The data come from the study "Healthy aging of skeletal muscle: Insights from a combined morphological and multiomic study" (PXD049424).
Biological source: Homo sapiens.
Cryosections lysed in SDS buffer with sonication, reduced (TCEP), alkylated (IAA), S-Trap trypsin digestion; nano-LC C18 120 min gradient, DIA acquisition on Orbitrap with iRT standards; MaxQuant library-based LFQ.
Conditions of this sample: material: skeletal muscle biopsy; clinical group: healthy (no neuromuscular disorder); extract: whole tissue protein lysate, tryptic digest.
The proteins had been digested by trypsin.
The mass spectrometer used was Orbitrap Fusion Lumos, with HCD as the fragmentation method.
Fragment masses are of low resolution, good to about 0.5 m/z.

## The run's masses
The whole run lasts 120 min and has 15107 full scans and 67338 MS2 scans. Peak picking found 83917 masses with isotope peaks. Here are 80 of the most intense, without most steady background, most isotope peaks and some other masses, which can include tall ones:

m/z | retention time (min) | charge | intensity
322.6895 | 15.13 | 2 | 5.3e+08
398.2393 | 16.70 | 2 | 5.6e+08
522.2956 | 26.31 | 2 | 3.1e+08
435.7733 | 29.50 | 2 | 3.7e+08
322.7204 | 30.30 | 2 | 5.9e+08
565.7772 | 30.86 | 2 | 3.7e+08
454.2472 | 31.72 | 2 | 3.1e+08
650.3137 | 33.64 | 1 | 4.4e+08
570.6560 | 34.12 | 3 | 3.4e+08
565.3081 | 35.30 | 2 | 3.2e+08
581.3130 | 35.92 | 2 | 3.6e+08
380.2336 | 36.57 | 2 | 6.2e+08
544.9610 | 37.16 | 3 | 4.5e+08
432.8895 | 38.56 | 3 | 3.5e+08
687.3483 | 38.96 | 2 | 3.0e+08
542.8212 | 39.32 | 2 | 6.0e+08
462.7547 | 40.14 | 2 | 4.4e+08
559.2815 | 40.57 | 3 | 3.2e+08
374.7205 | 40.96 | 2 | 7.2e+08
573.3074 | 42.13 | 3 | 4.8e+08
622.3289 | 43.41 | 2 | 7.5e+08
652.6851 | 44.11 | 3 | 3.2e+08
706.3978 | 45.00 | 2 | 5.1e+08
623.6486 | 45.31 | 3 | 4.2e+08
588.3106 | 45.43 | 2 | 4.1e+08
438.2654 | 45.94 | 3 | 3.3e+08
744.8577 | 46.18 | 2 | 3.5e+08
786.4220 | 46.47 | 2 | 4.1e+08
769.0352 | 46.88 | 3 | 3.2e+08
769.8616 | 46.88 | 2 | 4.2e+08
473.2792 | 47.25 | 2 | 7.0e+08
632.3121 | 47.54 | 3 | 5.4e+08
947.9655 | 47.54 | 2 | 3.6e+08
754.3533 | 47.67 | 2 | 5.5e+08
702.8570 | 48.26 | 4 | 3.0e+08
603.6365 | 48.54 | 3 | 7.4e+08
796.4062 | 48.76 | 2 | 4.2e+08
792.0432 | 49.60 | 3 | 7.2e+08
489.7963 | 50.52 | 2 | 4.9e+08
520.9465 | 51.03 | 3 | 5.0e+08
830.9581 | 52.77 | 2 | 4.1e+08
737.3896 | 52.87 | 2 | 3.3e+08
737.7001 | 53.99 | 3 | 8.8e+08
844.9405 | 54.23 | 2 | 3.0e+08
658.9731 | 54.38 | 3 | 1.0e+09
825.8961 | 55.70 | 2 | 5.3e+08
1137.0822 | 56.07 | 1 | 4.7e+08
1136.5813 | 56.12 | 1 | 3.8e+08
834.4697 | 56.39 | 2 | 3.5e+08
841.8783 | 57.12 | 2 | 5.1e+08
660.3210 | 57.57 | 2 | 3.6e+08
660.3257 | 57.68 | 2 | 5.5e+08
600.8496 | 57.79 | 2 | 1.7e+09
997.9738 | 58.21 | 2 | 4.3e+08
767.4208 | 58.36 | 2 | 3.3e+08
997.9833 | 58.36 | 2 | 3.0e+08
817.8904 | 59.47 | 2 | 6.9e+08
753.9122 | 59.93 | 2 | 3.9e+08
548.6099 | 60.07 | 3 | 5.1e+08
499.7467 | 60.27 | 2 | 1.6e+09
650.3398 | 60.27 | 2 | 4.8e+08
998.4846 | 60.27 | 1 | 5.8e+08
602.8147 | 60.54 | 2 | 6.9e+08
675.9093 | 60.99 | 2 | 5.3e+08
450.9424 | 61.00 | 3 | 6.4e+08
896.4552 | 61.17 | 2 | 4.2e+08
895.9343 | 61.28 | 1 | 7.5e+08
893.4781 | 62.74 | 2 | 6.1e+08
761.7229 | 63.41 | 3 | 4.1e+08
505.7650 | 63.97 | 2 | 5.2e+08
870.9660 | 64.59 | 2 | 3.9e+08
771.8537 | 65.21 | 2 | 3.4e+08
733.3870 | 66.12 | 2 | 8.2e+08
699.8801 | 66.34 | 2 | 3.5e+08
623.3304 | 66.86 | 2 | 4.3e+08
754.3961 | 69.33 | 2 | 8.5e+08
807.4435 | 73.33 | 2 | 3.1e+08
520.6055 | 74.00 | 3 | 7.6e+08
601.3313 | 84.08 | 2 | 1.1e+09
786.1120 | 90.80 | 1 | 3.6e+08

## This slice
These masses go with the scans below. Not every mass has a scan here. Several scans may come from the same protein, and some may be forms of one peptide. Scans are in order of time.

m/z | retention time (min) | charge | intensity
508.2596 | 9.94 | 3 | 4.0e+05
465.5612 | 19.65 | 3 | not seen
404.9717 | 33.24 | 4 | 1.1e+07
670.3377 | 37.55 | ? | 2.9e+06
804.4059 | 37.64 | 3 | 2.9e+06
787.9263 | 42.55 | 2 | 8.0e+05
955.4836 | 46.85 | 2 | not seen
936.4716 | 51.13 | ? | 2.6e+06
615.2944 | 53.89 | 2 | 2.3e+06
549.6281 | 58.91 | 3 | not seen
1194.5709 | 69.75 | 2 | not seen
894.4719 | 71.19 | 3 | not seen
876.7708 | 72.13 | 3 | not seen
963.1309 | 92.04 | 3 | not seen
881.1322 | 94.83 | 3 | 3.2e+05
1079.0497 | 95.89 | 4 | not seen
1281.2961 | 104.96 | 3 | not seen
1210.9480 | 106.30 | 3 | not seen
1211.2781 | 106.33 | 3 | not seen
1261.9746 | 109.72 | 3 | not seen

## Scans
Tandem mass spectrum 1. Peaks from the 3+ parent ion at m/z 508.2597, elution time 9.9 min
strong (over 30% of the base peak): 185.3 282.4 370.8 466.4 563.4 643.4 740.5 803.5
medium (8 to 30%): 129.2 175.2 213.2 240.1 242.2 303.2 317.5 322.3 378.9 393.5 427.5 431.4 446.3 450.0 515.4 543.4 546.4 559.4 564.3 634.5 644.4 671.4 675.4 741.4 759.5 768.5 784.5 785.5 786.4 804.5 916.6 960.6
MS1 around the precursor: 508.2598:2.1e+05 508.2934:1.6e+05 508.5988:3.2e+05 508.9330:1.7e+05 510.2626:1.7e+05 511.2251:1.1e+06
Sequence: KKFPEDGSAPYGAR (90%)
Source protein: Fructose-1,6-bisphosphatase isozyme 2 (FBP2, O00757)
Matched peaks:
563.4 y_5
282.4 y_5 2+
466.4 y_4
564.3 y_5 isotope
784.5 b_7-H2O
303.2 y_3
634.5 y_6
546.4 y_5-NH3
175.2 y_1
960.6 b_9
129.2 b_2 2+
240.1 b_2-NH3

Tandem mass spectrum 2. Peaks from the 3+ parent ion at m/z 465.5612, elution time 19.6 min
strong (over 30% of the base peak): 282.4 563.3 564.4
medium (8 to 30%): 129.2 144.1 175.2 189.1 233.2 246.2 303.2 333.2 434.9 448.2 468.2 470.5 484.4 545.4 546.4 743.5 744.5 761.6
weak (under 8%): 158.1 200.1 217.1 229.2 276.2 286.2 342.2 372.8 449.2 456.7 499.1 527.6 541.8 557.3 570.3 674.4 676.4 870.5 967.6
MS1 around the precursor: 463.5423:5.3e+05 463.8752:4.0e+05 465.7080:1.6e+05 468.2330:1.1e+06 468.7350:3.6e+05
Compared with scan 1, this peptide measures about 128.10 Da lighter. Recurring here: scan 1's y_1, y_3, y_5 and y_5 2+.
Sequence: KFPEDGSAPYGAR (99%)
Source protein: Fructose-1,6-bisphosphatase isozyme 2 (FBP2, O00757)
Matched peaks:
563.3 y_5
282.4 y_5 2+
564.4 y_5 isotope
303.2 y_3
175.2 y_1
448.2 y_4-H2O
545.4 y_5-H2O
246.2 y_2
158.1 y_1-NH3
229.2 y_2-NH3
286.2 y_3-NH3
276.2 b_2
674.4 b_6

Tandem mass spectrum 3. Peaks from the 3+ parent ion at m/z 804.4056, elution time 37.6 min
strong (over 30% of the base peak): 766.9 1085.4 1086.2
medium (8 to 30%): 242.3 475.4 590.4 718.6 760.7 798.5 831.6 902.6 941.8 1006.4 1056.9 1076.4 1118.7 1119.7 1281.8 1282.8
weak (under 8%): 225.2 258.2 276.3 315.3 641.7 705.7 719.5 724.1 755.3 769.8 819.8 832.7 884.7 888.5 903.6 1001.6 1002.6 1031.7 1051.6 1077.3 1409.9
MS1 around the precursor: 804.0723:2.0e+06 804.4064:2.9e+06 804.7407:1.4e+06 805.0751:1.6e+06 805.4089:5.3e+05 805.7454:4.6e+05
Sequence: SPKSLLFGAMSEMISPSEKGSAR with an M+1 precursor (65%); or anything else (35%)
Source protein: Treslin (TICRR, Q7Z2Z1), if the peptide is right
Matched peaks:
1118.7 b_22 2+
798.5 p-H2O 3+
1006.4 y_19 2+
831.6 y_8
1031.7 y_10
819.8 y_16 2+
832.7 y_8 isotope
315.3 y_3-H2O

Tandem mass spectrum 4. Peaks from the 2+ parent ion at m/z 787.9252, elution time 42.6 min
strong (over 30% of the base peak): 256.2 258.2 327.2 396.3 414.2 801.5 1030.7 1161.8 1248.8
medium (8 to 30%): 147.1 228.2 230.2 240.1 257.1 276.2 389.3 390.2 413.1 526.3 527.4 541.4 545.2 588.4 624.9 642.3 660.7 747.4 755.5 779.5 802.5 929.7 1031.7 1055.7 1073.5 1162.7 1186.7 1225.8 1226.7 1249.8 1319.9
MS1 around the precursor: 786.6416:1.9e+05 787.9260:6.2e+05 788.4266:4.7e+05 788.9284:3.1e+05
Sequence: [Formyl]-QVASMTKPTTIIEK (90%)
Source protein: Fatty acid-binding protein, heart (FABP3, P05413)
Matched peaks:
256.2 b_2
801.5 y_7
327.2 b_3
1030.7 y_9
396.3 b_4-H2O
1248.8 y_11
414.2 b_4
258.2 y_2-H2O
1161.8 y_10
276.2 y_2
147.1 y_1
1249.8 y_11 isotope
389.3 y_3
1319.9 y_12
929.7 y_8
228.2 a_2
660.7 y_12 2+
624.9 y_11 2+
1031.7 y_9 isotope
802.5 y_7 isotope
1073.5 b_10
1186.7 b_11
1162.7 y_10 isotope
545.2 b_5
1055.7 b_10-H2O

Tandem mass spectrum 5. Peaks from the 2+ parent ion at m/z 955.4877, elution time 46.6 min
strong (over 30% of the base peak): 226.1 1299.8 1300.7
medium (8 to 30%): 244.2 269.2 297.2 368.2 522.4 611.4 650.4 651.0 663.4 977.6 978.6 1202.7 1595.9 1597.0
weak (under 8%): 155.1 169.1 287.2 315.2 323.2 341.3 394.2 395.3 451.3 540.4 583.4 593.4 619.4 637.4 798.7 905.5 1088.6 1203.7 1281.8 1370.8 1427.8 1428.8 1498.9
Sequence: ATAAPAGAPPQPQDLEFTK (99%)
Source protein: Cytochrome b-c1 complex subunit 2, mitochondrial (UQCRC2, P22695)
Matched peaks:
1299.8 y_11
1300.7 y_11 isotope
226.1 b_3-H2O
977.6 y_8
1595.9 y_15
297.2 b_4-H2O
650.4 y_11 2+
1202.7 y_10
1597.0 y_15 isotope
978.6 y_8 isotope
522.4 b_7-H2O
611.4 b_8
244.2 b_3
1427.8 y_13
593.4 b_8-H2O
315.2 b_4
540.4 b_7
1203.7 y_10 isotope
905.5 a_11
798.7 y_15 2+
583.4 a_8
394.2 b_5-H2O
1281.8 y_11-H2O
637.4 y_5
1370.8 y_12
619.4 y_5-H2O
1088.6 y_9-NH3
155.1 b_2-H2O
287.2 a_4
1428.8 y_13 isotope

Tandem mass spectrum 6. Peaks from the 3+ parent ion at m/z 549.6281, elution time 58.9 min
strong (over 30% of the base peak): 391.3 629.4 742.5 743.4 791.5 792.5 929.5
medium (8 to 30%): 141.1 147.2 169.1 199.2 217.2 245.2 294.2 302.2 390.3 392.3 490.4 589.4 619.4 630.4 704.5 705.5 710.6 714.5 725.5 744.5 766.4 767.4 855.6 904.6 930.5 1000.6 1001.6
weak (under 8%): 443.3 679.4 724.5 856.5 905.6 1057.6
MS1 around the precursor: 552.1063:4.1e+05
Sequence: KAQDEGLLSDVVPFK with an M+1 precursor (85%); or anything else (15%)
Source protein: Trifunctional enzyme subunit beta, mitochondrial (HADHB, P55084)
Matched peaks:
391.3 y_3
742.5 b_7
791.5 y_7
743.4 b_7 isotope
629.4 b_6
704.5 y_6
392.3 y_3 isotope
490.4 y_4
589.4 y_5
294.2 y_2
630.4 b_6 isotope
705.5 y_6 isotope
619.4 b_12-H2O 2+
147.2 y_1
855.6 b_8
904.6 y_8
725.5 b_7-NH3
1057.6 b_10
443.3 b_4
905.6 y_8 isotope
856.5 b_8 isotope

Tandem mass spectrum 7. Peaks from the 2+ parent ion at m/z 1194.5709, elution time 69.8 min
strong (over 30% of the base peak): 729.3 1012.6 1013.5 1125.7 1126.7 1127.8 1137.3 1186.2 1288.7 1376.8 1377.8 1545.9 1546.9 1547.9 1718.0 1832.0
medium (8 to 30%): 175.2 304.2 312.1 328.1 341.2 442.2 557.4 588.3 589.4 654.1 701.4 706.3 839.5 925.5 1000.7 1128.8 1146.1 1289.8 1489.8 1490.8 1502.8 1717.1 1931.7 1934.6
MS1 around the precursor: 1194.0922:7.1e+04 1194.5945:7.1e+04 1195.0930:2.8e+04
Sequence: DPDQTDGLGLSYLSSHIAN[Deamidated]VER (30%); or anything else (70%)
Source protein: Gelsolin (GSN, P06396), if the peptide is right
Matched peaks:
1546.9 y_14
1376.8 y_12
1013.5 y_9
1547.9 y_14 isotope
1137.3 y_21 2+
1012.6 b_10
1377.8 y_12 isotope
729.3 b_7
1832.0 y_17
1489.8 y_13
701.4 a_7
1717.1 y_16
175.2 y_1
1490.8 y_13 isotope
557.4 b_5
328.1 b_3
839.5 y_7
654.1 b_6-H2O
304.2 y_2

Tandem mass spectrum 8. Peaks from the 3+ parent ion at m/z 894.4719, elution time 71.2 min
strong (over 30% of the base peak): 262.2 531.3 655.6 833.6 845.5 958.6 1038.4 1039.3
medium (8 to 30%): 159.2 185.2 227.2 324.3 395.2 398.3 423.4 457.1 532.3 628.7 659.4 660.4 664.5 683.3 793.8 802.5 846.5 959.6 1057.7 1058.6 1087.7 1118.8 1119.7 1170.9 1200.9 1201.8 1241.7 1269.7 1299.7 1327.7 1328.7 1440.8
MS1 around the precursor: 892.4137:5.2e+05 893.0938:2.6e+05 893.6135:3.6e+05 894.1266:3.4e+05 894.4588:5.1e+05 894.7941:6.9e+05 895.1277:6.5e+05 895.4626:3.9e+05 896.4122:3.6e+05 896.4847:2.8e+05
Sequence: LAPPEVPQTYQDTALVLWKPGDSR (99%)
Source protein: Striated muscle preferentially expressed protein kinase (SPEG, Q15772)
Matched peaks:
833.6 y_22 3+
262.2 y_2
531.3 y_5
1038.4 y_18 2+
845.5 y_7
958.6 y_8
423.4 y_7 2+
659.4 y_6
846.5 y_7 isotope
1200.9 y_21 2+
959.6 y_8 isotope
1087.7 y_19 2+
1440.8 b_13
532.3 y_5 isotope
1057.7 y_9
660.4 y_6 isotope
1058.6 y_9 isotope
159.2 imm. W
1170.9 y_10
1241.7 y_11
185.2 b_2
793.8 y_14 2+

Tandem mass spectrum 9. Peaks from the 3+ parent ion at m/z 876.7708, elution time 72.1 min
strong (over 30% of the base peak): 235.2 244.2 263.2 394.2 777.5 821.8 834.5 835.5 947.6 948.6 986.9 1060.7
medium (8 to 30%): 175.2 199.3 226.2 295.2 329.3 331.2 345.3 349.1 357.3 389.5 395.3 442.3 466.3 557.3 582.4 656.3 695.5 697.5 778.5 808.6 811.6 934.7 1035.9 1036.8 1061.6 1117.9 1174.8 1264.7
Sequence: DFMYVSQ[Deamidated]DPKDQLLLGPTYATPK (55%); or DFMYVSQDPKDQLLLGPTYATPK with an M+1 precursor (20%); or DFMYVSQDPKDQ[Deamidated]LLLGPTYATPK (15%)
Source protein: Trifunctional enzyme subunit beta, mitochondrial (HADHB, P55084)
Matched peaks under the best match:
834.5 y_8
263.2 b_2
394.2 b_3
235.2 a_2
947.6 y_9
244.2 y_2
835.5 y_8 isotope
777.5 y_7
821.8 y_15 2+
986.9 y_18 2+
948.6 y_9 isotope
1060.7 y_10
557.3 b_4
1036.8 y_19 2+
345.3 y_3
226.2 y_2-H2O
395.3 b_3 isotope
1061.6 y_10 isotope
389.5 y_7 2+
1174.8 y_21-H2O 2+
778.5 y_7 isotope
934.7 y_17-H2O 2+
656.3 b_5

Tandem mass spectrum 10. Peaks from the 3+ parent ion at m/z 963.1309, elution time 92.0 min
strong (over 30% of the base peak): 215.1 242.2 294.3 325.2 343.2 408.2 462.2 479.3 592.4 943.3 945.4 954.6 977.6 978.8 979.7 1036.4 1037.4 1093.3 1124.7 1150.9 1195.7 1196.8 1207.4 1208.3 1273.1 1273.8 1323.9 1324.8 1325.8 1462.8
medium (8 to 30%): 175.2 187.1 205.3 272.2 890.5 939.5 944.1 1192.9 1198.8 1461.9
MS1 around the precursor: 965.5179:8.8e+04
Sequence: AGLTMN[Deamidated]DIDAFEFHEAFSGQILANFK (35%); or AGLTMNDIDAFEFHEAFSGQILANFK with an M+1 precursor (25%); or anything else (40%)
Source protein: Trifunctional enzyme subunit beta, mitochondrial (HADHB, P55084), if the peptide is right
Matched peaks under the best match:
1207.4 y_21 2+
1036.4 y_18 2+
1323.9 y_23 2+
343.2 b_4
479.3 y_4
592.4 y_5
408.2 y_3
978.8 y_17 2+
1273.1 y_22 2+
1195.7 y_11
242.2 b_3
1124.7 y_10
977.6 y_9
943.3 y_16 2+
294.3 y_2
1461.9 y_13
1198.8 y_21-H2O 2+
939.5 y_25 3+
890.5 y_8

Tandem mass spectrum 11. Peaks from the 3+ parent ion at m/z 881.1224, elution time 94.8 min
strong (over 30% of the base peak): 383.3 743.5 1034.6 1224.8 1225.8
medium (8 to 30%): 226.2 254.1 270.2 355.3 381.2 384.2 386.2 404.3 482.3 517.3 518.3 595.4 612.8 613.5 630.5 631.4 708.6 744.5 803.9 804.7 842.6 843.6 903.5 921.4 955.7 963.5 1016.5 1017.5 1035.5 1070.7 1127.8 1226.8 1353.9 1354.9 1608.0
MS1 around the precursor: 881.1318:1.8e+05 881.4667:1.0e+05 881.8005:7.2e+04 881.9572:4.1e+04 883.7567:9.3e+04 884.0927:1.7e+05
Sequence: ITFTGEADQAPGVEPGDIVLLLQEK with an M+1 precursor (75%); or ITFTGEADQ[Deamidated]APGVEPGDIVLLLQEK (5%); or anything else (20%)
A deamidated peptide is hard to tell from a heavier isotope of the unmodified one.
Source protein: DnaJ homolog subfamily A member 2 (DNAJA2, O60884), if the peptide is right
Matched peaks under the best match:
1224.8 y_11
1225.8 y_11 isotope
1034.6 b_10
743.5 y_6
842.6 y_7
517.3 y_4
630.5 y_5
1016.5 b_10-H2O
1035.5 b_10 isotope
1127.8 y_10
1353.9 y_12
955.7 y_8
744.5 y_6 isotope
404.3 y_3
1354.9 y_12 isotope
803.9 y_15 2+
482.3 b_9 2+
963.5 b_9
518.3 y_4 isotope
903.5 y_17 2+
1070.7 y_9
386.2 y_3-H2O

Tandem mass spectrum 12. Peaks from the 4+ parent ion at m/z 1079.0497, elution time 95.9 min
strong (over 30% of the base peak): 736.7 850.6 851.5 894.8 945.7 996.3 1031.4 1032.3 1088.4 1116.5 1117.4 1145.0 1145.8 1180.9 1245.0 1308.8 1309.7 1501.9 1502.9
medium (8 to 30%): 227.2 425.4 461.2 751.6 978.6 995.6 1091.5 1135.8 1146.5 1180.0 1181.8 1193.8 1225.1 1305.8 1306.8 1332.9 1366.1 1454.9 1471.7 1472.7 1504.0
Sequence: LLYEC[Glutathione]NPVAYIIEQAGGLATTGTQPVLDVKPEAIHQR (30%); or anything else (70%)
Source protein: Fructose-1,6-bisphosphatase isozyme 2 (FBP2, O00757), if the peptide is right
Matched peaks:
1145.0 y_22 2+
1031.4 y_19 2+
850.6 y_7
1501.9 y_13
1308.8 y_25 2+ or y_34 3+
1116.5 y_21 2+
851.5 y_7 isotope
894.8 y_16 2+
751.6 y_13 2+
978.6 y_8
995.6 y_18 2+
1180.0 y_23 2+
1135.8 y_22-H2O 2+
1305.8 y_11
1471.7 b_10
227.2 b_2
1306.8 y_11 isotope

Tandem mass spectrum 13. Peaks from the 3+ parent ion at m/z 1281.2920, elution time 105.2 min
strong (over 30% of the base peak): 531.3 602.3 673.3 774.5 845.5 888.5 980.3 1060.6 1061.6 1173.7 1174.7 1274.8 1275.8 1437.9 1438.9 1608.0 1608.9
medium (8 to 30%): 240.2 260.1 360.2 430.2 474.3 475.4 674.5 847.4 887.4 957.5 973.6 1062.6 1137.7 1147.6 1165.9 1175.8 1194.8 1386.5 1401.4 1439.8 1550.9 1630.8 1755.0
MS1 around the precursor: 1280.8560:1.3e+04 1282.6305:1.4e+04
Sequence: ATQ[Deamidated]QPFDVSAFNASYSDSGLFGIYTISQATAAGDVIK (45%); or ATQQ[Deamidated]PFDVSAFNASYSDSGLFGIYTISQATAAGDVIK (30%); or ATQQPFDVSAFNASYSDSGLFGIYTISQATAAGDVIK with an M+1 precursor (20%)
Source protein: Cytochrome b-c1 complex subunit 2, mitochondrial (UQCRC2, P22695)
Matched peaks under the best match:
1060.6 y_11
1437.9 y_14
1061.6 y_11 isotope
1274.8 y_13
1438.9 y_14 isotope
845.5 y_9
1275.8 y_13 isotope
1173.7 y_12
673.3 y_7
774.5 y_8
602.3 y_6
531.3 y_5
888.5 b_8
1608.9 y_16 isotope
1174.7 y_12 isotope
1608.0 y_16
973.6 y_10
1137.7 b_22-H2O 2+
260.1 y_2
1755.0 y_17
957.5 b_9-H2O
674.5 y_7 isotope
1550.9 y_15
430.2 b_4
474.3 y_4

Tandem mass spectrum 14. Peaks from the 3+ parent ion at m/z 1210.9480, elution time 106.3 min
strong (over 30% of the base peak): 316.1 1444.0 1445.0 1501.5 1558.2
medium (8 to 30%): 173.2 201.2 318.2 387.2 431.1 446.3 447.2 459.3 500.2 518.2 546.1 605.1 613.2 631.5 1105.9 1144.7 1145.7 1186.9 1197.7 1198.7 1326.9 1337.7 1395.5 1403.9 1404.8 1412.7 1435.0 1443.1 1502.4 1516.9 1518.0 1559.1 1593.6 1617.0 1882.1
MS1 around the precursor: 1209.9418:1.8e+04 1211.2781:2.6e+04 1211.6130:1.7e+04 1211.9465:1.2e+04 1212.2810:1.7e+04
Sequence: SLDMAIDPDSLTYTVQHQVLGSDQWTALVTGLR (90%)
Source protein: Striated muscle preferentially expressed protein kinase (SPEG, Q15772)
Matched peaks:
316.1 b_3
518.2 b_5
1593.6 b_29 2+
500.2 b_5-H2O
1144.7 y_10
1403.9 y_13
1516.9 y_14
1518.0 y_14 isotope
1404.8 y_13 isotope
1145.7 y_10 isotope
1186.9 y_21 2+ or b_22 2+
446.3 y_4
1337.7 y_24 2+
631.5 b_6
173.2 a_2 or y_3 2+
201.2 b_2

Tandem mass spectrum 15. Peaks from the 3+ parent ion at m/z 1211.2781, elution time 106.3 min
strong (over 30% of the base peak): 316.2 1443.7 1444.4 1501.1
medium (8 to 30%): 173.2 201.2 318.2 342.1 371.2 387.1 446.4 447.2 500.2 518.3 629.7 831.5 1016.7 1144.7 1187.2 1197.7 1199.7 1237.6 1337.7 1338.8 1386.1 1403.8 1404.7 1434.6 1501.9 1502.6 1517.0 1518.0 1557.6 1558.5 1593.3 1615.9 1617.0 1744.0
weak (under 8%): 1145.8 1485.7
Compared with scan 14, the neutral mass is about 0.99 Da heavier. The peaks in common include scan 14's b_2, b_3, b_5, y_4, y_10, y_13, y_14 and y_24 2+.
Sequence: SLDMAIDPDSLTYTVQ[Deamidated]HQVLGSDQWTALVTGLR (60%); or SLDMAIDPDSLTYTVQHQ[Deamidated]VLGSDQWTALVTGLR (20%); or SLDMAIDPDSLTYTVQHQVLGSDQ[Deamidated]WTALVTGLR (5%)
These differ only in where the modification sits.
Source protein: Striated muscle preferentially expressed protein kinase (SPEG, Q15772)
Matched peaks under the best match:
1443.7 y_26 2+
1501.1 y_27 2+
316.2 b_3
518.3 b_5
1403.8 y_13
500.2 b_5-H2O
1517.0 y_14
1144.7 y_10
1337.7 y_24 2+
1518.0 y_14 isotope
1593.3 y_29 2+
1187.2 y_21 2+ or b_22 2+
1615.9 y_15
1744.0 y_16
446.4 y_4
1237.6 y_22 2+
201.2 b_2
1016.7 y_9
173.2 a_2 or y_3 2+
1617.0 y_15 isotope
1145.8 y_10 isotope

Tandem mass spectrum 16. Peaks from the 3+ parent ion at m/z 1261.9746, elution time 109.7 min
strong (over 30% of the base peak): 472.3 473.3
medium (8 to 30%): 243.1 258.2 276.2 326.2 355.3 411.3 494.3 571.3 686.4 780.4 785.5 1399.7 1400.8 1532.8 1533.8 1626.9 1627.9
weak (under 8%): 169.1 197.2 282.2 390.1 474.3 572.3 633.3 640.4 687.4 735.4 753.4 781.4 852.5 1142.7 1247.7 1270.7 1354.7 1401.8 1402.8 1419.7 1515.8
Sequence: NQFQDFPEQLTALPALETINLEENEIVDVPVEK with an M+1 precursor (80%); or NQFQDFPEQLTALPALETIN[Deamidated]LEENEIVDVPVEK (5%); or anything else (15%)
A deamidated peptide is hard to tell from a heavier isotope of the unmodified one.
Source protein: Leucine-rich repeat-containing protein 20 (LRRC20, Q8TCA0)
Matched peaks under the best match:
472.3 y_4
473.3 y_4 isotope
686.4 y_6
571.3 y_5
276.2 y_2
1532.8 b_13
780.4 b_6
785.5 y_7
1627.9 y_14 isotope
258.2 y_2-H2O
1533.8 b_13 isotope
1626.9 y_14
243.1 b_2
1399.7 y_12
1402.8 b_12-NH3
687.4 y_6 isotope
572.3 y_5 isotope
781.4 b_6 isotope
1419.7 b_12
1270.7 y_11
390.1 b_3
1515.8 b_13-NH3
633.3 b_5
1247.7 b_10

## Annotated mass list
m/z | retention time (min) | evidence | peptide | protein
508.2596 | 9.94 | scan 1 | KKFPEDGSAPYGAR | FBP2
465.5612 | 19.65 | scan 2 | KFPEDGSAPYGAR | FBP2
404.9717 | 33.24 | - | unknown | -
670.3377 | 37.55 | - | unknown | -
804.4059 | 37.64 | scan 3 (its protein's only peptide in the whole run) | SPKSLLFGAMSEMISPSEKGSAR with an M+1 precursor (uncertain) | TICRR, if the peptide is right (rests on one peptide)
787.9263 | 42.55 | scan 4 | [Formyl]-QVASMTKPTTIIEK | FABP3
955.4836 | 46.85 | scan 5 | ATAAPAGAPPQPQDLEFTK | UQCRC2
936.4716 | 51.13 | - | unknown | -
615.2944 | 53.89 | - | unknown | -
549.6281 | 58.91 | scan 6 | KAQDEGLLSDVVPFK with an M+1 precursor | HADHB
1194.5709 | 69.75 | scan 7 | DPDQTDGLGLSYLSSHIAN[Deamidated]VER (only a guess) | GSN, if the peptide is right
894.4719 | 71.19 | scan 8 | LAPPEVPQTYQDTALVLWKPGDSR | SPEG
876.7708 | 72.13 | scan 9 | DFMYVSQ[Deamidated]DPKDQLLLGPTYATPK (modification uncertain) | HADHB
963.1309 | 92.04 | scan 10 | AGLTMN[Deamidated]DIDAFEFHEAFSGQILANFK (only a guess) | HADHB, if the peptide is right
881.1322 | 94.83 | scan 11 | ITFTGEADQAPGVEPGDIVLLLQEK with an M+1 precursor (uncertain) | DNAJA2, if the peptide is right
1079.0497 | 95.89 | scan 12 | LLYEC[Glutathione]NPVAYIIEQAGGLATTGTQPVLDVKPEAIHQR (only a guess) | FBP2, if the peptide is right
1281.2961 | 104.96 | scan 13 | ATQ[Deamidated]QPFDVSAFNASYSDSGLFGIYTISQATAAGDVIK (modification uncertain) | UQCRC2
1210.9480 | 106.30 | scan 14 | SLDMAIDPDSLTYTVQHQVLGSDQWTALVTGLR | SPEG
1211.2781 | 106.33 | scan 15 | SLDMAIDPDSLTYTVQ[Deamidated]HQVLGSDQWTALVTGLR (site uncertain) | SPEG
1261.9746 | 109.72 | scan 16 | NQFQDFPEQLTALPALETINLEENEIVDVPVEK with an M+1 precursor (uncertain) | LRRC20

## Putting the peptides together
- Scans 1 and 2: 2 peptides of Fructose-1,6-bisphosphatase isozyme 2 (FBP2, O00757). These scans cover residues 231-244 of its 339 residues. Scan 12 may belong here too.
- Scans 5 and 13: 2 peptides of Cytochrome b-c1 complex subunit 2, mitochondrial (UQCRC2, P22695). These scans cover residues 24-42 and 316-352 of its 453 residues.
- Scans 6 and 9: 2 peptides of Trifunctional enzyme subunit beta, mitochondrial (HADHB, P55084). These scans cover residues 254-268 and 339-361 of its 474 residues. Scan 10 may belong here too.
- Scans 8, 14 and 15: 2 peptides of Striated muscle preferentially expressed protein kinase (SPEG, Q15772). These scans cover residues 1308-1340 and 2681-2704 of its 3267 residues.